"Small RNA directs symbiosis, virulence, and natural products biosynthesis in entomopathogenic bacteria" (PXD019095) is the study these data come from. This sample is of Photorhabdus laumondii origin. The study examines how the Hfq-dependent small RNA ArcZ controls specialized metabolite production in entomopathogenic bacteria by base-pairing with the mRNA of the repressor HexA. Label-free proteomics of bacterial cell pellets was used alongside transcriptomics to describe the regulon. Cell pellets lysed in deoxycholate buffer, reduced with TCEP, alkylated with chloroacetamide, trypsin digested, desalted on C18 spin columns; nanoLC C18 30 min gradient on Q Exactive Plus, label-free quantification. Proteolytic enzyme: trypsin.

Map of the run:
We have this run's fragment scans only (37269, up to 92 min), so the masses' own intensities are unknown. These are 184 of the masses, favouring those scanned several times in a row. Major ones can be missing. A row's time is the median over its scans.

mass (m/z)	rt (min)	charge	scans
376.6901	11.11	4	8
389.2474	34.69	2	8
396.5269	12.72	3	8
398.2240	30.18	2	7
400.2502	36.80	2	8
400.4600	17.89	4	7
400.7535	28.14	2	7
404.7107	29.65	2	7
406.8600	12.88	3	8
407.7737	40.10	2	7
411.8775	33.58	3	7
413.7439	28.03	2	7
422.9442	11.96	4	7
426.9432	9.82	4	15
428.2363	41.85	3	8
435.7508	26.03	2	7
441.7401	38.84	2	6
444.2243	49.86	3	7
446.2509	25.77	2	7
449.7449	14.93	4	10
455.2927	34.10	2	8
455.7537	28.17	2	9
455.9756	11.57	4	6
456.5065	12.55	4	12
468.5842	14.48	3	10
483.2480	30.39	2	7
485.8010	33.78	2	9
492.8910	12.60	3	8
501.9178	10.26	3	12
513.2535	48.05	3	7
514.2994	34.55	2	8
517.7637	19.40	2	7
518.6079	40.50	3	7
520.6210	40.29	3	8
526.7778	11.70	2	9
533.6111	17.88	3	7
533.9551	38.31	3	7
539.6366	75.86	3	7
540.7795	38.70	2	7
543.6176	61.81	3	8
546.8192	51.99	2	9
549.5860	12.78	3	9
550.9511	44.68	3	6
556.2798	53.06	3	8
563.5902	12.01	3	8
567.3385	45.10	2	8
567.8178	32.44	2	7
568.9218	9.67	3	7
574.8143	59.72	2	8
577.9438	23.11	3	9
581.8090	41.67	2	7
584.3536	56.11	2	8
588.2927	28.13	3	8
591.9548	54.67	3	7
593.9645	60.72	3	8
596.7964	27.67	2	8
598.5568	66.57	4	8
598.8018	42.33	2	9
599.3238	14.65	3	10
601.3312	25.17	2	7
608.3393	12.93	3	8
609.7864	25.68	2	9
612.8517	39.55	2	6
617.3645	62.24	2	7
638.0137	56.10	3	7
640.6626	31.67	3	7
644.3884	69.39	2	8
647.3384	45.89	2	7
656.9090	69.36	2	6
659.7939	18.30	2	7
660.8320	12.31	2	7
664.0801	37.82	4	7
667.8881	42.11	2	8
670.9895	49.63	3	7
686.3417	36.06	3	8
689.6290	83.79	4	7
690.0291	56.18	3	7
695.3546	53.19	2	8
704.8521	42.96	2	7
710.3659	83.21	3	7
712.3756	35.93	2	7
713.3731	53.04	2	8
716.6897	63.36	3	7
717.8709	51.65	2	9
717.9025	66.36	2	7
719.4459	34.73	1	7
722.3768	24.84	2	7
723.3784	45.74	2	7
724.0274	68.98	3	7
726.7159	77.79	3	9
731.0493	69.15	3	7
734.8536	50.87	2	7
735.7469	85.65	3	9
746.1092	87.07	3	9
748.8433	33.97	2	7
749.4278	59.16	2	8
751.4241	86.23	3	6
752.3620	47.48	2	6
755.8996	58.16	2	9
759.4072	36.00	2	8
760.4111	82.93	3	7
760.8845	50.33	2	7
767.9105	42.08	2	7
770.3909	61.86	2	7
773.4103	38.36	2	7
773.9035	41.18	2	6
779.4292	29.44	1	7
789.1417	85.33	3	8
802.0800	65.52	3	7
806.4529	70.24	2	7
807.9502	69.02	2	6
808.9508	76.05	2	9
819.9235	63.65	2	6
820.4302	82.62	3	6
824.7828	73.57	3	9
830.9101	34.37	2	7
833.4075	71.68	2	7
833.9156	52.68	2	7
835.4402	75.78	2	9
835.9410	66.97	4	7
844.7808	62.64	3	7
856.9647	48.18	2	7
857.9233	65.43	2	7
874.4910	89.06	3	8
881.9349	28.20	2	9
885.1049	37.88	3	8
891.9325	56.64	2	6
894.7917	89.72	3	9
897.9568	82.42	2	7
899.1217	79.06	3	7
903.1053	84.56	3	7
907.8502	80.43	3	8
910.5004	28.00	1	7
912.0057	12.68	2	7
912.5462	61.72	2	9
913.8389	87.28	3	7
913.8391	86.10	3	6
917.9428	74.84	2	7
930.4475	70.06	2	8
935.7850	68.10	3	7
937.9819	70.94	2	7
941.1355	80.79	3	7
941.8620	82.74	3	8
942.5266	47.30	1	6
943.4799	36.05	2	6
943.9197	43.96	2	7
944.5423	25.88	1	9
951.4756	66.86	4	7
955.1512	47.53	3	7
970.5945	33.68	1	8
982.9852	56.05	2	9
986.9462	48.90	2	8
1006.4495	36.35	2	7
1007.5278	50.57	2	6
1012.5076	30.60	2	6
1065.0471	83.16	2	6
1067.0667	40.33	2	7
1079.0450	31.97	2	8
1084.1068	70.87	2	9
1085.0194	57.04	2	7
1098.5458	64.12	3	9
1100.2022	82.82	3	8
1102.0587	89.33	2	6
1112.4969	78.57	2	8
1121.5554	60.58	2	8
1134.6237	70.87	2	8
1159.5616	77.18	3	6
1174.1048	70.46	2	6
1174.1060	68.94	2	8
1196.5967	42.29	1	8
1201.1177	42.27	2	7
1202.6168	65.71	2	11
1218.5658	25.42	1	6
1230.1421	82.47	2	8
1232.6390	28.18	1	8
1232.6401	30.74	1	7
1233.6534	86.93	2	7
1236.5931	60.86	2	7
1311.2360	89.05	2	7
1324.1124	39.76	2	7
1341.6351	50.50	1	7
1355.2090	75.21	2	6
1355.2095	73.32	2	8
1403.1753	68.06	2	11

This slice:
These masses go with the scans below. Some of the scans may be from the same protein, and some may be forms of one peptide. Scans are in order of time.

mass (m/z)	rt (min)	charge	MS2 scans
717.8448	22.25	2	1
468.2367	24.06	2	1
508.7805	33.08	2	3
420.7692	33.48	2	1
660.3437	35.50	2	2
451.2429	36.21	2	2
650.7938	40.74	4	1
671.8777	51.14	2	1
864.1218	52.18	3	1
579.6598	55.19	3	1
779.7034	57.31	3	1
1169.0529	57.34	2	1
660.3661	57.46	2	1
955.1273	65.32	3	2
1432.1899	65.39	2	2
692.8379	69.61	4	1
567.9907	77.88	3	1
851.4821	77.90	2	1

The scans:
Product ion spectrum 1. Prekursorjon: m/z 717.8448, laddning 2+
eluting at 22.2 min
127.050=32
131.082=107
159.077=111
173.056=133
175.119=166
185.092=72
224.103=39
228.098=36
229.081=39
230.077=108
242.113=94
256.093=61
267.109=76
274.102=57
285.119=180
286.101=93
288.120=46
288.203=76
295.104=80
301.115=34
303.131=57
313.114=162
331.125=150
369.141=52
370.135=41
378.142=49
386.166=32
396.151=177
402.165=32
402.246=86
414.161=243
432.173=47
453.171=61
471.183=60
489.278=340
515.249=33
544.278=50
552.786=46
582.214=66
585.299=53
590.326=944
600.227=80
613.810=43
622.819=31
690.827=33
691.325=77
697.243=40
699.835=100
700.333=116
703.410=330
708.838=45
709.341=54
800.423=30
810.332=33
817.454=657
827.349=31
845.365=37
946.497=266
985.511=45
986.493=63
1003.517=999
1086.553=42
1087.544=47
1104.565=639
Peak annotations: {"131.08": "internal GT-CO", "159.08": "internal GT", "173.06": "b2", "175.12": "y1", "230.08": "b3", "256.09": "internal DGT-H2O", "274.10": "internal DGT", "288.12": "internal TGE", "288.20": "y2", "301.12": "internal GEN", "303.13": "a4", "313.11": "b4-H2O", "331.13": "b4", "402.17": "internal TGEN", "402.25": "y3", "414.16": "b5-H2O", "432.17": "b5", "471.18": "b6-H2O", "489.28": "y4", "544.28": "y10-NH3 2+", "552.79": "y10 2+", "590.33": "y5", "600.23": "b7-H2O", "622.82": "y12-H2O 2+", "703.41": "y6", "708.84": "p-H2O 2+", "709.34": "p-H2O 2+ iso1", "800.42": "y7-NH3", "817.45": "y7", "827.35": "b9-H2O", "845.37": "b9", "946.50": "y8", "985.51": "y9-H2O", "986.49": "y9-NH3", "1003.52": "y9", "1086.55": "y10-H2O", "1087.54": "y10-NH3", "1104.57": "y10"}
Leading candidate: GDGTTGENITSNIR, 0.99
Source protein: DNA ligase (ligA, Q7MBH2)

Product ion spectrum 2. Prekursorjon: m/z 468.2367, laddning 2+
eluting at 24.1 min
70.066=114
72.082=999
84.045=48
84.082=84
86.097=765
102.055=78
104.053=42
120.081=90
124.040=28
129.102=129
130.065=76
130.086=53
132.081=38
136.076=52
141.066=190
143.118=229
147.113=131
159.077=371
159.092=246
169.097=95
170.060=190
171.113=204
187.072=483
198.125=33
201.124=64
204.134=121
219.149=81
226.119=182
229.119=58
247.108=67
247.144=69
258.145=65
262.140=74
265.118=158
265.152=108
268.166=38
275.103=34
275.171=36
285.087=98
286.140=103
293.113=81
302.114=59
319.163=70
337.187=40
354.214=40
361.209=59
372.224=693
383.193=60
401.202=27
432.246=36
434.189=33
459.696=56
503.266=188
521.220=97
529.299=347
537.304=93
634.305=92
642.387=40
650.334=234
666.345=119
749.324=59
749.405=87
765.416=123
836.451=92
Peak annotations: {"70.07": "imm. P", "72.08": "imm. V", "84.05": "imm. E-H2O", "84.08": "imm. K-NH3", "102.06": "imm. E", "104.05": "imm. M", "120.08": "imm. F", "129.10": "y1-H2O", "130.09": "y1-NH3", "147.11": "y1", "159.08": "a2", "187.07": "b2", "198.13": "internal PQ-CO", "201.12": "internal EV-CO", "219.15": "internal VF-CO", "226.12": "internal PQ", "229.12": "internal EV", "247.14": "internal VF", "258.15": "a3", "275.17": "y2", "286.14": "b3", "354.21": "y3-H2O", "372.22": "y3", "503.27": "y4", "650.33": "y5", "749.41": "y6"}
Leading candidate: GEVFMPQK, 0.99
Source protein: DNA ligase (ligA, Q7MBH2)
Likely interfering peptide: WDISDDGK (2+, m/z 468.21): y2 204.13, b2 302.11, y3 319.16, y4 434.19, y5 521.22, y6 634.31, y7 749.32

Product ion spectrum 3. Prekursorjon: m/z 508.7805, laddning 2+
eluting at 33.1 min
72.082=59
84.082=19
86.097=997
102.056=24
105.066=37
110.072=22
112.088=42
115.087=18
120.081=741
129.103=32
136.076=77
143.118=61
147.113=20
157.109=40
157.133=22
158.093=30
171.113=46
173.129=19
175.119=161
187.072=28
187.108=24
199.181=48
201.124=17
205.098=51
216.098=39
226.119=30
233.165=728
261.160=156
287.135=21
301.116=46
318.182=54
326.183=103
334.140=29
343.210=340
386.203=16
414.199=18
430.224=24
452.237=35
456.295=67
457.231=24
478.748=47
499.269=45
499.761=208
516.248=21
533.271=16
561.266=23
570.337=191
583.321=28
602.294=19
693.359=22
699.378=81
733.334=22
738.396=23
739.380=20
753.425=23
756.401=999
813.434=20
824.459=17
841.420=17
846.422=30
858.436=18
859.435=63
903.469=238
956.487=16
Peak annotations: {"86.10": "imm. L/I", "102.06": "imm. E", "112.09": "imm. R-NH3", "120.08": "imm. F", "157.11": "y1-H2O", "158.09": "y1-NH3", "175.12": "y1", "187.07": "internal GE", "205.10": "internal FG", "233.17": "a2", "261.16": "b2", "301.12": "internal GEN", "318.18": "b3", "326.18": "y3-NH3", "334.14": "internal FGE", "343.21": "y3", "414.20": "internal GENI", "452.24": "y8 2+", "456.30": "y4", "533.27": "a5", "561.27": "b5", "570.34": "y5", "699.38": "y6", "738.40": "y7-H2O", "739.38": "y7-NH3", "756.40": "y7", "903.47": "y8"}
Leading candidate: LFGENIPAR, 0.99
Source protein: DNA ligase (ligA, Q7MBH2)

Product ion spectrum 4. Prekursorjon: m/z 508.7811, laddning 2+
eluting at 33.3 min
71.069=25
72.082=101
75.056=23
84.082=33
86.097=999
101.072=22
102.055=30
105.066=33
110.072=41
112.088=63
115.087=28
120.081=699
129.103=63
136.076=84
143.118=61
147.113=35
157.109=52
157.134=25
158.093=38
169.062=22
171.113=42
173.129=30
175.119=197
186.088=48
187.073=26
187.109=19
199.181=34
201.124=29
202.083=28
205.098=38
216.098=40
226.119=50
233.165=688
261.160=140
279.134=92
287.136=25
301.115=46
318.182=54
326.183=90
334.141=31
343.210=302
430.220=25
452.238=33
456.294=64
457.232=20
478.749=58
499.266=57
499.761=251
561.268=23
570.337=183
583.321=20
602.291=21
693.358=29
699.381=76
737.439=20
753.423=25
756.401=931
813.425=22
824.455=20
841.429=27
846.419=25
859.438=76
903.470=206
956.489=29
The same precursor as scan 3 and at about the same time. The peaks in common include scan 3's y1, y3, y4, y5, y6, y7, y8 and y8 2+.
Peak annotations: {"86.10": "imm. L/I", "102.06": "imm. E", "112.09": "imm. R-NH3", "120.08": "imm. F", "157.11": "y1-H2O", "158.09": "y1-NH3", "169.06": "internal GE-H2O", "175.12": "y1", "187.07": "internal GE", "205.10": "internal FG", "233.17": "a2", "261.16": "b2", "301.12": "internal GEN", "318.18": "b3", "326.18": "y3-NH3", "334.14": "internal FGE", "343.21": "y3", "452.24": "y8 2+", "456.29": "y4", "561.27": "b5", "570.34": "y5", "699.38": "y6", "756.40": "y7", "903.47": "y8"}
Leading candidate: LFGENIPAR, 0.99
Source protein: DNA ligase (ligA, Q7MBH2)

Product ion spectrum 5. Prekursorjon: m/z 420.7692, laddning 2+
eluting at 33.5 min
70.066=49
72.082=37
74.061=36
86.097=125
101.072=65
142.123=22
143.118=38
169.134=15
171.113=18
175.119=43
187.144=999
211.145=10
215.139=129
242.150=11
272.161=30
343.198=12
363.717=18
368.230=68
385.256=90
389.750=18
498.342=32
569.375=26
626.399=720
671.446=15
Peak annotations: {"70.07": "imm. P", "74.06": "a1", "86.10": "imm. L/I", "143.12": "internal IG-CO", "171.11": "internal IG", "175.12": "y1", "187.14": "a2", "211.15": "internal IP", "215.14": "b2", "242.15": "internal IGA", "272.16": "b3", "343.20": "b4", "368.23": "y3-NH3", "385.26": "y3", "498.34": "y4", "569.38": "y5", "626.40": "y6"}
Leading candidate: TIGAIPLR, 0.98
Source protein: DNA ligase (ligA, Q7MBH2)

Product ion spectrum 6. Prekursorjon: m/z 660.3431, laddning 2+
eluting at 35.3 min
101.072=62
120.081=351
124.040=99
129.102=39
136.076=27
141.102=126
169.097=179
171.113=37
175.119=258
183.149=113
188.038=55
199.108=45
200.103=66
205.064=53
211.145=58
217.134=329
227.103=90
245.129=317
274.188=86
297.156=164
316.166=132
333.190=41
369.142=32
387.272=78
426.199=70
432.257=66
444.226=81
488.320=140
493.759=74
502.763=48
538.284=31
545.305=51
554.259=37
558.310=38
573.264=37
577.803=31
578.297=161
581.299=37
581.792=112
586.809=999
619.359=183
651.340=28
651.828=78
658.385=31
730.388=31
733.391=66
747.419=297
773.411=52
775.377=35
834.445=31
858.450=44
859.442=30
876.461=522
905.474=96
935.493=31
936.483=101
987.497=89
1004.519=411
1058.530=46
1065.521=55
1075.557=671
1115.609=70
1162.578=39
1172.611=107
Peak annotations: {"101.07": "imm. Q", "120.08": "imm. F", "141.10": "internal PA-CO", "169.10": "internal PA", "175.12": "y1", "200.10": "internal AQ", "217.13": "a2", "245.13": "b2", "274.19": "y2", "297.16": "internal PAQ", "316.17": "b3", "387.27": "y3", "426.20": "internal PAQE", "444.23": "b4", "488.32": "y4", "493.76": "y8-H2O 2+", "502.76": "y8 2+", "538.28": "y9 2+", "554.26": "internal PAQEQ", "573.26": "b5", "577.80": "y10-H2O 2+", "578.30": "y10-NH3 2+", "586.81": "y10 2+", "619.36": "y5", "651.34": "p-H2O 2+", "651.83": "p-NH3 2+", "730.39": "y6-NH3", "747.42": "y6", "858.45": "y7-H2O", "859.44": "y7-NH3", "876.46": "y7", "987.50": "y8-NH3", "1004.52": "y8", "1058.53": "y9-NH3", "1075.56": "y9", "1172.61": "y10"}
Leading candidate: FPAQEQMTIVR, 0.99
Source protein: DNA ligase (ligA, Q7MBH2)

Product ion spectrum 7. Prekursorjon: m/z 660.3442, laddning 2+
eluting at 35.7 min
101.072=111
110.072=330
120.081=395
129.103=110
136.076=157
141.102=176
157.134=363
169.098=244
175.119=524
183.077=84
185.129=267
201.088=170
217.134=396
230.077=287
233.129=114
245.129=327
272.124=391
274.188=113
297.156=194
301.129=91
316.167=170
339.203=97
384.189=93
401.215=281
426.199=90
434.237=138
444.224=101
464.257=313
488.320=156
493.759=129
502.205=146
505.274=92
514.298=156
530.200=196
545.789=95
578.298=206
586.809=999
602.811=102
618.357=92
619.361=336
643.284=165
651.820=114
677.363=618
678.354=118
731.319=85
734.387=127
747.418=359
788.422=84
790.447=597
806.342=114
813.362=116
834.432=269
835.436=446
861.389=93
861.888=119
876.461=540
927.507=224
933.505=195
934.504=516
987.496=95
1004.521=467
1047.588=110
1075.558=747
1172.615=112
Same precursor as scan 6 and at about the same time. Recurring here: that scan's y4, y5, y6, y7, y8, y9, y10 and y10 2+.
Peak annotations: {"101.07": "imm. Q", "120.08": "imm. F", "141.10": "internal PA-CO", "169.10": "internal PA", "175.12": "y1", "217.13": "a2", "245.13": "b2", "274.19": "y2", "297.16": "internal PAQ", "316.17": "b3", "426.20": "internal PAQE", "444.22": "b4", "488.32": "y4", "493.76": "y8-H2O 2+", "578.30": "y10-NH3 2+", "586.81": "y10 2+", "619.36": "y5", "747.42": "y6", "876.46": "y7", "987.50": "y8-NH3", "1004.52": "y8", "1075.56": "y9", "1172.62": "y10"}
Leading candidate: FPAQEQMTIVR, 0.99
Source protein: DNA ligase (ligA, Q7MBH2)
Likely interfering peptide: EAAIVTDIAGTTR (2+, m/z 659.35): b2 201.09, b3 272.12, y4 434.24, y5 505.27, y6 618.36, y8 834.43, y9 933.51

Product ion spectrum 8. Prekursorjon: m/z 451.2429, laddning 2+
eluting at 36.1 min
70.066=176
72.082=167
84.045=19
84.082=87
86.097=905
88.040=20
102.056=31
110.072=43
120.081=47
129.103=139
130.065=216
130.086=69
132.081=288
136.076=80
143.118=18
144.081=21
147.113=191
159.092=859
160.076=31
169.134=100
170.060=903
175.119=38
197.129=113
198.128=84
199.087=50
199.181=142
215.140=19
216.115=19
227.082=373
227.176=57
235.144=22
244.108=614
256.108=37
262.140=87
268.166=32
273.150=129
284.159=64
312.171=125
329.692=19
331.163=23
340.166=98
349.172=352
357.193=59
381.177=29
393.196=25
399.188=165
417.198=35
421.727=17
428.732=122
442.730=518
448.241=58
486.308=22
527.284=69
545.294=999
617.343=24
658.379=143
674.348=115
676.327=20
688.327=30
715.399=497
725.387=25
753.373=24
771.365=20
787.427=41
Peak annotations: {"70.07": "imm. P", "72.08": "imm. V", "84.08": "imm. K-NH3", "86.10": "imm. L/I", "88.04": "imm. D", "129.10": "y1-H2O", "130.09": "y1-NH3", "147.11": "y1", "159.09": "imm. W", "169.13": "internal PV-CO", "197.13": "internal PV", "216.12": "a2", "244.11": "b2", "262.14": "y2", "268.17": "internal GLP", "273.15": "y5 2+", "284.16": "internal PVS", "329.69": "y6 2+", "331.16": "y3-H2O", "349.17": "y3", "357.19": "b3", "399.19": "internal PVSD", "442.73": "p-NH3 2+", "448.24": "y4", "527.28": "y5-H2O", "545.29": "y5", "658.38": "y6", "715.40": "y7"}
Leading candidate: WGLPVSDK, 0.99
Source protein: DNA ligase (ligA, Q7MBH2)

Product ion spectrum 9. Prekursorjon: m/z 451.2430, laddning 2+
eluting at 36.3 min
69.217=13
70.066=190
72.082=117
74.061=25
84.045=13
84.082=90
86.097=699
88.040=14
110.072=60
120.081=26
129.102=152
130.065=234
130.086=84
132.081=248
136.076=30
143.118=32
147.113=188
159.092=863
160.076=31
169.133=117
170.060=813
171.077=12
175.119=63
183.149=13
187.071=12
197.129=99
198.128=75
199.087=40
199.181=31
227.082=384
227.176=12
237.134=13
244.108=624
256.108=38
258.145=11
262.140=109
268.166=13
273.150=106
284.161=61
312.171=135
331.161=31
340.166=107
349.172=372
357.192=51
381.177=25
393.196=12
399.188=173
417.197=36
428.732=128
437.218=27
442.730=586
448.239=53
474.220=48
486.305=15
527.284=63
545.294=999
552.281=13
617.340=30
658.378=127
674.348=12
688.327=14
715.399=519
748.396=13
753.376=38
The same precursor as scan 8 and at about the same time. Shared peaks include that scan's y1, y2, y3, y4, y5, y5 2+, y6 and y7.
Peak annotations: {"70.07": "imm. P", "72.08": "imm. V", "84.08": "imm. K-NH3", "86.10": "imm. L/I", "88.04": "imm. D", "129.10": "y1-H2O", "130.09": "y1-NH3", "147.11": "y1", "159.09": "imm. W", "169.13": "internal PV-CO", "197.13": "internal PV", "244.11": "b2", "262.14": "y2", "268.17": "internal GLP", "273.15": "y5 2+", "284.16": "internal PVS", "331.16": "y3-H2O", "349.17": "y3", "357.19": "b3", "399.19": "internal PVSD", "442.73": "p-NH3 2+", "448.24": "y4", "527.28": "y5-H2O", "545.29": "y5", "658.38": "y6", "715.40": "y7"}
Leading candidate: WGLPVSDK, 0.99
Source protein: DNA ligase (ligA, Q7MBH2)

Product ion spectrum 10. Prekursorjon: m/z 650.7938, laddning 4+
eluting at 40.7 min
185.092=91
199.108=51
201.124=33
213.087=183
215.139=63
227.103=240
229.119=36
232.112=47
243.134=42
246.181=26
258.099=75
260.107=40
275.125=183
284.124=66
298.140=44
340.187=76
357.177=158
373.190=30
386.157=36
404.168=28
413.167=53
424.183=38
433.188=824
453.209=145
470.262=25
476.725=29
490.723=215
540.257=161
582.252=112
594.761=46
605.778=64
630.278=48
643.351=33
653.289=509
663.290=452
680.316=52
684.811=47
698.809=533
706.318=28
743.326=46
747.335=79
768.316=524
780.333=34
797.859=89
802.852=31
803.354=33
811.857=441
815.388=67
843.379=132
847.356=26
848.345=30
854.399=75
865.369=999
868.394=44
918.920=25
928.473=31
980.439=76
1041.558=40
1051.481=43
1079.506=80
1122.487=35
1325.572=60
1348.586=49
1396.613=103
Peak annotations: {"185.09": "internal PD-CO", "199.11": "internal PE-CO", "213.09": "internal PD", "215.14": "internal EI-CO", "227.10": "internal PE", "243.13": "internal EI", "275.13": "b2", "284.12": "internal DAP", "298.14": "internal APE", "340.19": "internal PEI", "386.16": "b3-H2O", "404.17": "b3", "413.17": "internal DAPE", "424.18": "y7-H2O 2+", "433.19": "y7 2+", "453.21": "y3", "490.72": "b7 2+", "540.26": "b8 2+", "582.25": "y4", "605.78": "b9 2+", "653.29": "y5", "663.29": "b10 2+", "680.32": "b5", "698.81": "b11 2+", "747.34": "b12 2+", "768.32": "y6", "802.85": "b13-H2O 2+", "803.35": "b13-H2O 2+ iso1", "811.86": "b13 2+", "815.39": "a6", "843.38": "b6", "847.36": "y7-H2O", "848.35": "y7-NH3", "865.37": "y7", "868.39": "b14 2+", "980.44": "b7", "1079.51": "b8", "1325.57": "b10", "1396.61": "b11"}
Leading candidate: HHEYLYHVMDAPEIPDAEYDR, 0.99
Source protein: DNA ligase (ligA, Q7MBH2)

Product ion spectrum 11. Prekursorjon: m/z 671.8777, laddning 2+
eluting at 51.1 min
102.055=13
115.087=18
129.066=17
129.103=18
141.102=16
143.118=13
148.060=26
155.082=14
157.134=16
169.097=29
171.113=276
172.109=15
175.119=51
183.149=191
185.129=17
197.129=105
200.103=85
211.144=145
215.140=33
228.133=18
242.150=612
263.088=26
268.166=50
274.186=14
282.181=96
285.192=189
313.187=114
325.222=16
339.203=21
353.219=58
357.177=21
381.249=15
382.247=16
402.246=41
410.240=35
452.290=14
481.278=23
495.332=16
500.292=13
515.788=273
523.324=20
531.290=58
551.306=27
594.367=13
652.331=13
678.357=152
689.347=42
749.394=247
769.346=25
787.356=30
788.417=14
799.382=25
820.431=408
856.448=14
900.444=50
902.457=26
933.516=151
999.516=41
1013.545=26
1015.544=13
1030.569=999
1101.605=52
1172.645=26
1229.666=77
Peak annotations: {"102.06": "imm. E", "129.07": "internal GA", "141.10": "internal AP-CO", "143.12": "a2", "157.13": "internal LA-CO", "169.10": "internal AP", "171.11": "b2", "175.12": "y1", "183.15": "internal PL-CO", "185.13": "internal LA", "200.10": "internal GAA", "211.14": "internal PL", "228.13": "internal QV", "242.15": "b3", "274.19": "y2", "282.18": "internal APL", "285.19": "a4", "313.19": "b4", "353.22": "internal AAPL", "357.18": "internal EQV", "382.25": "a5", "402.25": "y3", "410.24": "b5", "495.33": "a6", "500.29": "internal PLAAF", "515.79": "y9 2+", "523.32": "b6", "531.29": "y4", "551.31": "y10 2+", "594.37": "b7", "678.36": "y5", "749.39": "y6", "820.43": "y7", "933.52": "y8", "1013.55": "y9-NH3", "1030.57": "y9", "1101.61": "y10", "1172.65": "y11", "1229.67": "y12"}
Leading candidate: IGAAPLAAFEQVR, 0.99
Source protein: DNA ligase (ligA, Q7MBH2)

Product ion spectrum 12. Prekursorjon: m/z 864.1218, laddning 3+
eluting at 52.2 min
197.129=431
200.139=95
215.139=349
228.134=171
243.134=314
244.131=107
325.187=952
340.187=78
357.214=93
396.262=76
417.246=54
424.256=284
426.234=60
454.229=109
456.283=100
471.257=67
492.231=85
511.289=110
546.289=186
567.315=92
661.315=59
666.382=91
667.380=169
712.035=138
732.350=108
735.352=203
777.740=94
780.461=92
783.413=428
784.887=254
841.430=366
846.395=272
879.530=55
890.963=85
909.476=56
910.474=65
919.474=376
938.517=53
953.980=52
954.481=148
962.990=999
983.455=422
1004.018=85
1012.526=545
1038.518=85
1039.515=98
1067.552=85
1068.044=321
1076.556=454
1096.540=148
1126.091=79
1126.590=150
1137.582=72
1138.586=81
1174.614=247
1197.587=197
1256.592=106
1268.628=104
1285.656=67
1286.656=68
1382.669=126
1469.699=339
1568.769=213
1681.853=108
Peak annotations: {"197.13": "internal PV", "200.14": "internal VQ-CO", "215.14": "a2", "228.13": "internal VQ", "243.13": "b2", "244.13": "internal VSG", "325.19": "internal PVQ", "340.19": "b3", "357.21": "internal SGVI", "417.25": "y3", "424.26": "internal PVQV", "454.23": "internal EPVQ", "492.23": "y8 2+", "511.29": "internal PVQVS", "546.29": "y4", "567.32": "b5", "661.32": "y5", "666.38": "b6", "732.35": "y6", "735.35": "y13 2+", "783.41": "y22 3+", "784.89": "y14 2+", "841.43": "y15 2+", "846.40": "y7", "890.96": "y16 2+", "910.47": "y17-H2O 2+", "919.47": "y17 2+", "953.98": "y18-H2O 2+", "954.48": "y18-NH3 2+", "962.99": "y18 2+", "983.46": "y8", "1004.02": "y19-NH3 2+", "1012.53": "y19 2+", "1067.55": "y20-H2O 2+", "1068.04": "y20-NH3 2+", "1076.56": "y20 2+", "1096.54": "y9", "1126.09": "y21 2+", "1126.59": "y21 2+ iso1", "1174.61": "y22 2+", "1197.59": "y10", "1268.63": "y11", "1382.67": "y12", "1469.70": "y13", "1568.77": "y14", "1681.85": "y15"}
Leading candidate: LEPVQVSGVIVSNATLHNADEIER, 0.99
Source protein: DNA ligase (ligA, Q7MBH2)

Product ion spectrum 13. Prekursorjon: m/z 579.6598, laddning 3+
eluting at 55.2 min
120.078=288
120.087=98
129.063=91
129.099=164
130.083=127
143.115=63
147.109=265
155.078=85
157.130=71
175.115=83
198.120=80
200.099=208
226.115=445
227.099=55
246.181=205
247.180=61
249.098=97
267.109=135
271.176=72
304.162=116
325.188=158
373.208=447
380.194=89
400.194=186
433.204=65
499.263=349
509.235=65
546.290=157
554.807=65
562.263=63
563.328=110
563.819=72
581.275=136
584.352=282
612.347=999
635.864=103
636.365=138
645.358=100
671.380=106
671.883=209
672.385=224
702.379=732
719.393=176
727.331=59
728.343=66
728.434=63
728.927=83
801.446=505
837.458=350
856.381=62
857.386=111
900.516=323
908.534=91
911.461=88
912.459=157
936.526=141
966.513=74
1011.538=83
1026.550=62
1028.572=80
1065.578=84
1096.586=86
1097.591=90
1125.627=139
Peak annotations: {"129.06": "internal AG", "198.12": "internal PQ-CO", "226.12": "internal PQ", "304.16": "y2", "325.19": "internal PQV", "400.19": "b4", "433.20": "y3", "499.26": "b5", "546.29": "y4", "554.81": "y10-NH3 2+", "584.35": "a6", "612.35": "b6", "645.36": "y5", "702.38": "y6", "801.45": "y7", "837.46": "b8", "900.52": "y8", "908.53": "a9", "936.53": "b9", "1028.57": "y9", "1125.63": "y10"}
Leading candidate: RAGDVIPQVVGVLEER, 0.99
Source protein: DNA ligase (ligA, Q7MBH2)

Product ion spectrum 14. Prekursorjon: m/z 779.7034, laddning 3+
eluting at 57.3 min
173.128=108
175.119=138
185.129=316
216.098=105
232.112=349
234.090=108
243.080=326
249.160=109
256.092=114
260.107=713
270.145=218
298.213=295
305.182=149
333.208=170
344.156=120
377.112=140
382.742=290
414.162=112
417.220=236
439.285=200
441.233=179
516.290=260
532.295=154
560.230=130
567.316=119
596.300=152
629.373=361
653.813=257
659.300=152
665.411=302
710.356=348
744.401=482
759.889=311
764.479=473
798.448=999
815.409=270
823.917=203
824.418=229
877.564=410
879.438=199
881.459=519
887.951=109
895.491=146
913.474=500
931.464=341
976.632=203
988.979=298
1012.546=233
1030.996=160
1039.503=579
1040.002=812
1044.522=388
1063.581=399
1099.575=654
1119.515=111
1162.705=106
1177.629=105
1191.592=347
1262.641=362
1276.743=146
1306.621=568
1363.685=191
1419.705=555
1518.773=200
Peak annotations: {"175.12": "y1", "216.10": "internal SQ", "232.11": "a2", "260.11": "b2", "344.16": "internal SQQ", "377.11": "internal C(+57.02)TD", "417.22": "y3", "441.23": "y7 2+", "516.29": "y4", "596.30": "y9 2+", "629.37": "y5", "653.81": "y10 2+", "710.36": "y11 2+", "744.40": "y6", "759.89": "y12 2+", "815.41": "y13-NH3 2+", "823.92": "y13 2+", "824.42": "y13 2+ iso1", "879.44": "y14-NH3 2+", "881.46": "y7", "887.95": "y14 2+", "931.46": "y15 2+", "988.98": "y16 2+", "1031.00": "y17-NH3 2+", "1039.50": "y17 2+", "1040.00": "y17 2+ iso1", "1044.52": "y8", "1119.52": "y18 2+", "1191.59": "y9", "1306.62": "y10", "1419.71": "y11", "1518.77": "y12"}
Leading candidate: VC(+57.02)TDSQQVIDFYHDIVNQR, 0.99
Source protein: DNA ligase (ligA, Q7MBH2)
Likely interfering peptide: RAPGLAVVLVGENPASQIYVASK (3+, m/z 780.44): y3 305.18, y5 567.32, b7 665.41, b8 764.48, b9 877.56, y8 895.49, b10 976.63, y10 1063.58, b12 1162.71, y11 1177.63, b13 1276.74, y13 1363.69

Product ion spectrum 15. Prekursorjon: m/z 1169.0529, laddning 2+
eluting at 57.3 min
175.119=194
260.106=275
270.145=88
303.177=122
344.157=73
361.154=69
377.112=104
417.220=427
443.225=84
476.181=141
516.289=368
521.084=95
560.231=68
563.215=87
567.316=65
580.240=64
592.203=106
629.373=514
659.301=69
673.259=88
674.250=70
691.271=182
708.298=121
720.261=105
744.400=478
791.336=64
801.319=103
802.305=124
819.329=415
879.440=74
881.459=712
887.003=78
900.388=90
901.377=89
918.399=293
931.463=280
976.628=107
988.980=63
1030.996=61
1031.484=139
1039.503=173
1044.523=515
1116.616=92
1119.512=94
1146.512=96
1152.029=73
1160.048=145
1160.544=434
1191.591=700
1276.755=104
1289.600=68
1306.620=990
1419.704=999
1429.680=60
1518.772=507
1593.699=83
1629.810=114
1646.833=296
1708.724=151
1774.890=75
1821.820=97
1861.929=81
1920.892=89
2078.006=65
The same neutral mass as scan 14, at another charge and at about the same time. The peaks in common include scan 14's y9, y10, y11, y12, y15 2+, y16 2+, y17 2+ and y18 2+.
Peak annotations: {"175.12": "y1", "260.11": "b2", "303.18": "y2", "344.16": "internal SQQ", "361.15": "b3", "377.11": "internal C(+57.02)TD", "417.22": "y3", "443.23": "internal SQQV", "476.18": "b4", "516.29": "y4", "563.22": "b5", "629.37": "y5", "673.26": "b6-H2O", "674.25": "b6-NH3", "691.27": "b6", "744.40": "y6", "791.34": "a7", "801.32": "b7-H2O", "802.31": "b7-NH3", "819.33": "b7", "879.44": "y14-NH3 2+", "881.46": "y7", "900.39": "b8-H2O", "901.38": "b8-NH3", "918.40": "b8", "931.46": "y15 2+", "988.98": "y16 2+", "1031.00": "y17-NH3 2+", "1031.48": "b9", "1039.50": "y17 2+", "1044.52": "y8", "1119.51": "y18 2+", "1146.51": "b10", "1160.05": "p-H2O 2+", "1160.54": "p-NH3 2+", "1191.59": "y9", "1289.60": "y10-NH3", "1306.62": "y10", "1419.70": "y11", "1518.77": "y12", "1593.70": "b13", "1629.81": "y13-NH3", "1646.83": "y13", "1708.72": "b14", "1774.89": "y14", "1821.82": "b15", "1861.93": "y15", "1920.89": "b16", "2078.01": "y17"}
Leading candidate: VC(+57.02)TDSQQVIDFYHDIVNQR, 0.99
Source protein: DNA ligase (ligA, Q7MBH2)

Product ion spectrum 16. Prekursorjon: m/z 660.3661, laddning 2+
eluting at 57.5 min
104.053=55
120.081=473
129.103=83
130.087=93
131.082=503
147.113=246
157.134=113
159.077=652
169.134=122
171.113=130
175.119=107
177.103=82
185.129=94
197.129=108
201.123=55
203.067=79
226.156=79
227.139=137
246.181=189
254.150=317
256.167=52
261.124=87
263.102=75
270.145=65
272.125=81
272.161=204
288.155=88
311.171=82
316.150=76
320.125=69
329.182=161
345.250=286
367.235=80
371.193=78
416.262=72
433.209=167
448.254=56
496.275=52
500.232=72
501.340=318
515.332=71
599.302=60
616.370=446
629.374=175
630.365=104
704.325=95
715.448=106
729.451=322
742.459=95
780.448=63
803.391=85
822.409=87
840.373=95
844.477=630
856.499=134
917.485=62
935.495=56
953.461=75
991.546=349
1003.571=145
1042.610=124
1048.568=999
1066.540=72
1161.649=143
Peak annotations: {"120.08": "imm. F", "129.10": "y1-H2O", "130.09": "y1-NH3", "131.08": "a2", "147.11": "y1", "157.13": "internal AL-CO", "159.08": "b2", "171.11": "internal LG", "185.13": "internal AL", "246.18": "y2", "254.15": "b3-H2O", "256.17": "internal GVV", "263.10": "internal FD", "272.13": "internal DGV", "272.16": "b3", "311.17": "b4-H2O", "320.13": "internal GFD", "329.18": "b4", "345.25": "y3", "371.19": "internal DGVV", "433.21": "internal LGFD", "496.28": "y9 2+", "501.34": "y5", "616.37": "y6", "729.45": "y7", "844.48": "y8", "991.55": "y9", "1048.57": "y10", "1161.65": "y11"}
Leading candidate: SALGFDIDGVVVK, 0.99
Source protein: DNA ligase (ligA, Q7MBH2)
Likely interfering peptide: SDLFNINAGIVR (2+, m/z 659.86): y1 175.12, b2 203.07, b3 316.15, y5 515.33, y6 629.37, y7 742.46, y8 856.50, y9 1003.57

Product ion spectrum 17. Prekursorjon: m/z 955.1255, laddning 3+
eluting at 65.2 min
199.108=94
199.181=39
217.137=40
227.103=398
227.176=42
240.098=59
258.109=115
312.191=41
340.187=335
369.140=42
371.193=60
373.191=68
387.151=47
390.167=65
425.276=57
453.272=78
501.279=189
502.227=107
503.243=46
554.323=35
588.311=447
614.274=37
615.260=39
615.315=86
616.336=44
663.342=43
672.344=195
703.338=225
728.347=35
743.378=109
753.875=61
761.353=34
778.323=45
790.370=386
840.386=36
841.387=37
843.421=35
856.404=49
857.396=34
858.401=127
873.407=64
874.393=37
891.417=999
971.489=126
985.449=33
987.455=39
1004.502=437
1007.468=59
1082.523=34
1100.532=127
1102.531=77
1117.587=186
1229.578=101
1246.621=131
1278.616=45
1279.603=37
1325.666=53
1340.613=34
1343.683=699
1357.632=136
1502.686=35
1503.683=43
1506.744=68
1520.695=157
Peak annotations: {"199.11": "internal PT", "199.18": "internal LI-CO", "217.14": "a2", "227.10": "internal PE", "227.18": "internal LI", "240.10": "internal QE-H2O", "258.11": "internal QE", "340.19": "internal PEL", "369.14": "internal EEQ-H2O", "371.19": "internal QEL", "373.19": "b3", "387.15": "internal EEQ", "390.17": "internal YPE", "453.27": "internal PELI", "501.28": "y4", "502.23": "internal MQEL", "503.24": "internal YPEL", "554.32": "internal PELIT", "588.31": "y5", "615.32": "b5", "663.34": "y12-H2O 2+", "672.34": "y12 2+", "703.34": "y6", "743.38": "b6", "753.88": "y13 2+", "790.37": "y7", "840.39": "b7-H2O", "841.39": "b7-H2O iso1", "858.40": "b7", "873.41": "y8-H2O", "874.39": "y8-NH3", "891.42": "y8", "971.49": "b8", "1004.50": "y9", "1082.52": "b9-H2O", "1100.53": "b9", "1117.59": "y10", "1229.58": "b10", "1246.62": "y11", "1325.67": "y12-H2O", "1340.61": "b11-NH3", "1343.68": "y12", "1357.63": "b11", "1502.69": "b12-H2O", "1503.68": "b12-H2O iso1", "1506.74": "y13", "1520.70": "b12"}
Leading candidate: LMQELQDLEEQYPELITSDSPTQR, 0.99
Source protein: DNA ligase (ligA, Q7MBH2)

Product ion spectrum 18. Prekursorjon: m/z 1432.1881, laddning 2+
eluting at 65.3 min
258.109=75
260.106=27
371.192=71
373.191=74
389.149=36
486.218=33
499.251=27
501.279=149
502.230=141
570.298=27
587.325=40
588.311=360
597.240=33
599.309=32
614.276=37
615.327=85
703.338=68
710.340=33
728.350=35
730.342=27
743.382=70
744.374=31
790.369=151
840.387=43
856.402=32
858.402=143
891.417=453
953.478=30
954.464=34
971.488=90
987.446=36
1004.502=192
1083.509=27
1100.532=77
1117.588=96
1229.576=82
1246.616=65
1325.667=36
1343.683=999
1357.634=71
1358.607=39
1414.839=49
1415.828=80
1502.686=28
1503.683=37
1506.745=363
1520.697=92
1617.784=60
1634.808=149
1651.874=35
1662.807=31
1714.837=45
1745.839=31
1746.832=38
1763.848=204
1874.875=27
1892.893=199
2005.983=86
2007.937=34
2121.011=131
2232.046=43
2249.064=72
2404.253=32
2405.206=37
Same neutral mass as scan 17, at another charge and at about the same time. The peaks in common include that scan's y5, y6, y7, y8, y9, y10, y12 and y13.
Peak annotations: {"258.11": "internal QE", "260.11": "internal MQ", "371.19": "internal QEL", "373.19": "b3", "389.15": "internal MQE", "486.22": "internal ELQD", "499.25": "internal QELQ", "501.28": "y4", "502.23": "b4", "570.30": "y5-H2O", "588.31": "y5", "703.34": "y6", "743.38": "b6", "744.37": "b6 iso1", "790.37": "y7", "840.39": "b7-H2O", "858.40": "b7", "891.42": "y8", "953.48": "b8-H2O", "954.46": "b8-NH3", "971.49": "b8", "1004.50": "y9", "1083.51": "b9-NH3", "1100.53": "b9", "1117.59": "y10", "1229.58": "b10", "1325.67": "y12-H2O", "1343.68": "y12", "1357.63": "b11", "1502.69": "b12-H2O", "1503.68": "b12-NH3", "1506.75": "y13", "1520.70": "b12", "1634.81": "y14", "1745.84": "y15-H2O", "1746.83": "y15-H2O iso1", "1763.85": "y15", "1874.88": "y16-H2O", "1892.89": "y16", "2005.98": "y17", "2121.01": "y18", "2232.05": "y19-NH3", "2249.06": "y19"}
Leading candidate: LMQELQDLEEQYPELITSDSPTQR, 0.99
Source protein: DNA ligase (ligA, Q7MBH2)

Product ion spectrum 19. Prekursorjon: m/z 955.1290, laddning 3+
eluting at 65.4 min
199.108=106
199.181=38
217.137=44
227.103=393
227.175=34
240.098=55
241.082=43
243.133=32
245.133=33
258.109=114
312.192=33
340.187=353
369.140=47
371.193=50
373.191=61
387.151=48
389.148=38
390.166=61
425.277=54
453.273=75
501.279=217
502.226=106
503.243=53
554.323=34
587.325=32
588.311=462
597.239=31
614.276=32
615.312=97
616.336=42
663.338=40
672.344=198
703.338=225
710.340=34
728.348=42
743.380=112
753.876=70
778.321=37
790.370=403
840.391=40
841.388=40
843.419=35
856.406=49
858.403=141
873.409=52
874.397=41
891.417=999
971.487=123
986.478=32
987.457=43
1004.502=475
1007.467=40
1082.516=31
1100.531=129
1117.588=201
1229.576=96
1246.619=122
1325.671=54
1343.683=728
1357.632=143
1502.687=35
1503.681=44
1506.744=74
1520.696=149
Same neutral mass as scan 18, in a different charge state and at about the same time. Recurring here: that scan's y5, y6, y7, y8, y9, y10, y12 and y13.
Peak annotations: {"199.11": "internal PT", "199.18": "internal LI-CO", "217.14": "a2", "227.10": "internal PE", "227.18": "internal LI", "240.10": "internal QE-H2O", "243.13": "internal EL", "245.13": "b2", "258.11": "internal QE", "340.19": "internal PEL", "369.14": "internal EEQ-H2O", "371.19": "internal QEL", "373.19": "b3", "387.15": "internal EEQ", "389.15": "internal MQE", "390.17": "internal YPE", "453.27": "internal PELI", "501.28": "y4", "502.23": "internal MQEL", "503.24": "internal YPEL", "554.32": "internal PELIT", "587.33": "a5", "588.31": "y5", "615.31": "b5", "663.34": "y12-H2O 2+", "672.34": "y12 2+", "703.34": "y6", "743.38": "b6", "753.88": "y13 2+", "790.37": "y7", "840.39": "b7-H2O", "841.39": "b7-H2O iso1", "858.40": "b7", "873.41": "y8-H2O", "874.40": "y8-NH3", "891.42": "y8", "971.49": "b8", "1004.50": "y9", "1082.52": "b9-H2O", "1100.53": "b9", "1117.59": "y10", "1229.58": "b10", "1246.62": "y11", "1325.67": "y12-H2O", "1343.68": "y12", "1357.63": "b11", "1502.69": "b12-H2O", "1503.68": "b12-NH3", "1506.74": "y13", "1520.70": "b12"}
Leading candidate: LMQELQDLEEQYPELITSDSPTQR, 0.99
Source protein: DNA ligase (ligA, Q7MBH2)

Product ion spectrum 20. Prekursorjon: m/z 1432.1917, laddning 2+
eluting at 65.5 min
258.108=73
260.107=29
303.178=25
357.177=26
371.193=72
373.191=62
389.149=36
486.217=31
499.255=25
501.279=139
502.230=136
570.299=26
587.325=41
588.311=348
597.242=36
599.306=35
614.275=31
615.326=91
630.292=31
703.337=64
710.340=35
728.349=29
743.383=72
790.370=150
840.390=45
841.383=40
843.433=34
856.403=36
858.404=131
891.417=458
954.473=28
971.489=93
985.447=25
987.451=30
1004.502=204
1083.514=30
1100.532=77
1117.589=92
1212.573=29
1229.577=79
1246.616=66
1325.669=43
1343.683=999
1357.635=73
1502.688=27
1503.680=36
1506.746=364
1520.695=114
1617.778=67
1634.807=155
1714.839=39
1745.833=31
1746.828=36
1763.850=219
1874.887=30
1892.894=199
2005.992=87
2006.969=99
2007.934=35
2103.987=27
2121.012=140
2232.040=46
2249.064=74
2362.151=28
The same neutral mass as scan 19, at another charge and at about the same time. Shared peaks include that scan's y5, y6, y7, y8, y9, y10, y12 and y13.
Peak annotations: {"258.11": "internal QE", "260.11": "internal MQ", "303.18": "y2", "357.18": "internal LQD", "371.19": "internal QEL", "373.19": "b3", "389.15": "internal MQE", "486.22": "internal ELQD", "499.26": "internal QELQ", "501.28": "y4", "502.23": "b4", "570.30": "y5-H2O", "588.31": "y5", "703.34": "y6", "743.38": "b6", "790.37": "y7", "840.39": "b7-H2O", "841.38": "b7-NH3", "858.40": "b7", "891.42": "y8", "971.49": "b8", "1004.50": "y9", "1083.51": "b9-NH3", "1100.53": "b9", "1117.59": "y10", "1229.58": "b10", "1325.67": "y12-H2O", "1343.68": "y12", "1357.64": "b11", "1502.69": "b12-H2O", "1503.68": "b12-NH3", "1506.75": "y13", "1520.70": "b12", "1634.81": "y14", "1745.83": "y15-H2O", "1746.83": "y15-H2O iso1", "1763.85": "y15", "1874.89": "y16-H2O", "1892.89": "y16", "2005.99": "y17", "2006.97": "y17 iso1", "2103.99": "y18-NH3", "2121.01": "y18", "2232.04": "y19-NH3", "2249.06": "y19", "2362.15": "y20"}
Leading candidate: LMQELQDLEEQYPELITSDSPTQR, 0.99
Source protein: DNA ligase (ligA, Q7MBH2)

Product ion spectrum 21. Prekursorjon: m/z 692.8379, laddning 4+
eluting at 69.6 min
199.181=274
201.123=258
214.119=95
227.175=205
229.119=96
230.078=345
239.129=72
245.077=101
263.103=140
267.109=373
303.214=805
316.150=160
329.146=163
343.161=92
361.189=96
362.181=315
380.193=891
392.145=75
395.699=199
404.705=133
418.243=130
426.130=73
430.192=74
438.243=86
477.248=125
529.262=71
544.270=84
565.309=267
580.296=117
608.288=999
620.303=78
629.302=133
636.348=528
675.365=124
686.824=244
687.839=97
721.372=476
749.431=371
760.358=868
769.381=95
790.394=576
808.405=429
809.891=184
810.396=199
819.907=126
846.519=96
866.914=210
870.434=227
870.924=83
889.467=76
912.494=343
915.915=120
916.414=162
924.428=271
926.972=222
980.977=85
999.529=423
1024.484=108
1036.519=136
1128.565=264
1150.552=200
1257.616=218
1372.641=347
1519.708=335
Peak annotations: {"201.12": "internal LS", "214.12": "internal NV", "229.12": "internal LD", "230.08": "internal DN", "239.13": "b4 2+", "245.08": "internal DE", "263.10": "internal FD", "267.11": "b2", "303.21": "y2", "316.15": "internal SLD", "329.15": "internal DNV", "343.16": "internal LDN", "361.19": "b6 2+", "362.18": "b3-H2O", "380.19": "b3", "392.15": "internal FDE", "395.70": "b7-H2O 2+", "404.71": "b7 2+", "418.24": "y3", "430.19": "internal SLDN", "477.25": "b4", "565.31": "y4", "580.30": "a5", "608.29": "b5", "620.30": "y10-H2O 2+", "636.35": "y5", "686.82": "y11 2+", "721.37": "b6", "749.43": "y6", "760.36": "y12 2+", "790.39": "b7-H2O", "808.41": "b7", "809.89": "y13 2+", "810.40": "y13 2+ iso1", "866.91": "y14 2+", "912.49": "y7", "915.92": "y15-NH3 2+", "916.41": "y15-NH3 2+ iso1", "924.43": "y15 2+", "980.98": "y16 2+", "999.53": "y8", "1024.48": "y17 2+", "1036.52": "b9", "1128.57": "y9", "1150.55": "b10", "1257.62": "y10", "1372.64": "y11", "1519.71": "y12"}
Leading candidate: HEIPMLSLDNVFDEESYLAFDKR, 0.99
Source protein: DNA ligase (ligA, Q7MBH2)

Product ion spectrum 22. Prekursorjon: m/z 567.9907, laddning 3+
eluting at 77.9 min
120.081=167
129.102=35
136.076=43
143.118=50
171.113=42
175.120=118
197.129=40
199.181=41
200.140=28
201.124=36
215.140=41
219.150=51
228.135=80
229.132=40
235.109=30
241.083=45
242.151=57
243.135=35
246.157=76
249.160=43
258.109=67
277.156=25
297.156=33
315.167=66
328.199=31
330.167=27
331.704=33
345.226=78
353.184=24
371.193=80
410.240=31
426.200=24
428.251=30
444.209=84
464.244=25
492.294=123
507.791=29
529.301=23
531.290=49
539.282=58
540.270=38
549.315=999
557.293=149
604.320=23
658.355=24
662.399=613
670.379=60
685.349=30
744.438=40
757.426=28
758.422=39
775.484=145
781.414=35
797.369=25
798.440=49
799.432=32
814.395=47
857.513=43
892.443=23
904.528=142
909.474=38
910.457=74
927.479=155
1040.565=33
Peak annotations: {"120.08": "imm. F", "143.12": "internal LG-CO", "171.11": "internal LG", "175.12": "y1", "200.14": "a2", "201.12": "internal SL", "215.14": "internal LE-CO", "228.14": "b2", "229.13": "y2-NH3", "242.15": "internal LQ", "243.14": "internal LE", "246.16": "y2", "258.11": "internal QE", "297.16": "b3-H2O", "315.17": "b3", "328.20": "y3-NH3", "330.17": "internal SLE", "331.70": "y6 2+", "345.23": "y3", "353.18": "internal ELQ-H2O", "371.19": "internal ELQ", "410.24": "b4-H2O", "428.25": "b4", "444.21": "internal NSLE", "492.29": "y4", "507.79": "y9-H2O 2+", "529.30": "a5", "539.28": "b5-H2O", "540.27": "b5-NH3", "549.32": "y5", "557.29": "b5", "662.40": "y6", "670.38": "b6", "775.48": "y7", "781.41": "b7-NH3", "798.44": "b7", "799.43": "b7 iso1", "904.53": "y8", "909.47": "b8-H2O", "910.46": "b8-NH3", "927.48": "b8", "1040.57": "b9"}
Leading candidate: INSLELQEILGFVAR, 0.99
Source protein: DNA ligase (ligA, Q7MBH2)

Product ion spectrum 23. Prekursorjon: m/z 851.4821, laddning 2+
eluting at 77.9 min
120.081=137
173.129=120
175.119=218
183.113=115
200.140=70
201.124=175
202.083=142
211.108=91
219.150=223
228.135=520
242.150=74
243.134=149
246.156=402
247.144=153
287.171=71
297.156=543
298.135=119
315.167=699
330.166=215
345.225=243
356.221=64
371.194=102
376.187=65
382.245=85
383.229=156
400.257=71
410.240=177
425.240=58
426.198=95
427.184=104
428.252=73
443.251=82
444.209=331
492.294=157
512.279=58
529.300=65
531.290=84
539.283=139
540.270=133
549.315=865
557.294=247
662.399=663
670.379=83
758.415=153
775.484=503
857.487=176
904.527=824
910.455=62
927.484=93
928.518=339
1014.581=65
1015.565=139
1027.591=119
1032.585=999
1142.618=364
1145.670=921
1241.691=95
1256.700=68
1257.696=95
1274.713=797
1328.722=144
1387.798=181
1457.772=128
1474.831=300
The same neutral mass as scan 22, in a different charge state and at about the same time. Recurring here: scan 22's y1, y2, y3, y4, y5, y6, y7 and y8.
Peak annotations: {"120.08": "imm. F", "173.13": "internal SL-CO", "175.12": "y1", "183.11": "internal SL-H2O", "200.14": "a2", "201.12": "internal SL", "202.08": "internal NS", "211.11": "b2-NH3", "228.14": "b2", "242.15": "internal LQ", "243.13": "internal LE", "246.16": "y2", "287.17": "a3", "297.16": "b3-H2O", "315.17": "b3", "330.17": "internal SLE", "345.23": "y3", "356.22": "internal LEL", "371.19": "internal ELQ", "400.26": "a4", "410.24": "b4-H2O", "428.25": "b4", "443.25": "internal SLEL", "444.21": "internal NSLE", "492.29": "y4", "529.30": "a5", "539.28": "b5-H2O", "540.27": "b5-NH3", "549.32": "y5", "557.29": "b5", "662.40": "y6", "670.38": "b6", "775.48": "y7", "904.53": "y8", "910.46": "b8-NH3", "927.48": "b8", "1014.58": "y9-H2O", "1015.57": "y9-NH3", "1032.59": "y9", "1145.67": "y10", "1256.70": "y11-H2O", "1257.70": "y11-NH3", "1274.71": "y11", "1387.80": "y12", "1474.83": "y13"}
Leading candidate: INSLELQEILGFVAR, 0.99
Source protein: DNA ligase (ligA, Q7MBH2)
Likely interfering peptide: FVESVDVAVNLGIDAR (2+, m/z 852.45): b2 247.14, b3 376.19, y5 531.29, y7 758.42, y8 857.49, y9 928.52, y10 1027.59, y11 1142.62, y12 1241.69, y13 1328.72, y14 1457.77

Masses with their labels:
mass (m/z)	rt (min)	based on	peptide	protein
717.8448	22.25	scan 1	GDGTTGENITSNIR	ligA
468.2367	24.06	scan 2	GEVFMPQK	ligA
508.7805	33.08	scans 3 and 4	LFGENIPAR	ligA
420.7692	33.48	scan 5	TIGAIPLR	ligA
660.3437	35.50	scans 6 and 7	FPAQEQMTIVR	ligA
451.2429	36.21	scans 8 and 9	WGLPVSDK	ligA
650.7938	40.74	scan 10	HHEYLYHVMDAPEIPDAEYDR	ligA
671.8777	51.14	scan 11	IGAAPLAAFEQVR	ligA
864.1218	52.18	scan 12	LEPVQVSGVIVSNATLHNADEIER	ligA
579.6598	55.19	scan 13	RAGDVIPQVVGVLEER	ligA
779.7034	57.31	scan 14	VC(+57.02)TDSQQVIDFYHDIVNQR	ligA
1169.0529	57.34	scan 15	VC(+57.02)TDSQQVIDFYHDIVNQR	ligA
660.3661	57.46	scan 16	SALGFDIDGVVVK	ligA
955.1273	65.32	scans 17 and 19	LMQELQDLEEQYPELITSDSPTQR	ligA
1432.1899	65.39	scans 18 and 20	LMQELQDLEEQYPELITSDSPTQR	ligA
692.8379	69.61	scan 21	HEIPMLSLDNVFDEESYLAFDKR	ligA
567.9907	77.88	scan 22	INSLELQEILGFVAR	ligA
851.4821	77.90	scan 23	INSLELQEILGFVAR	ligA

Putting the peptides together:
- Scans 1, 2, 3, 4, 5, 6, 7, 8, 9, 10, 11, 12, 13, 14, 15, 16, 17, 18, 19, 20, 21, 22 and 23: 15 peptides of DNA ligase (ligA, Q7MBH2). These scans cover residues 17-97, 137-167, 172-179, 249-256, 259-305, 315-325, 343-366 and 379-394 of its 672 residues.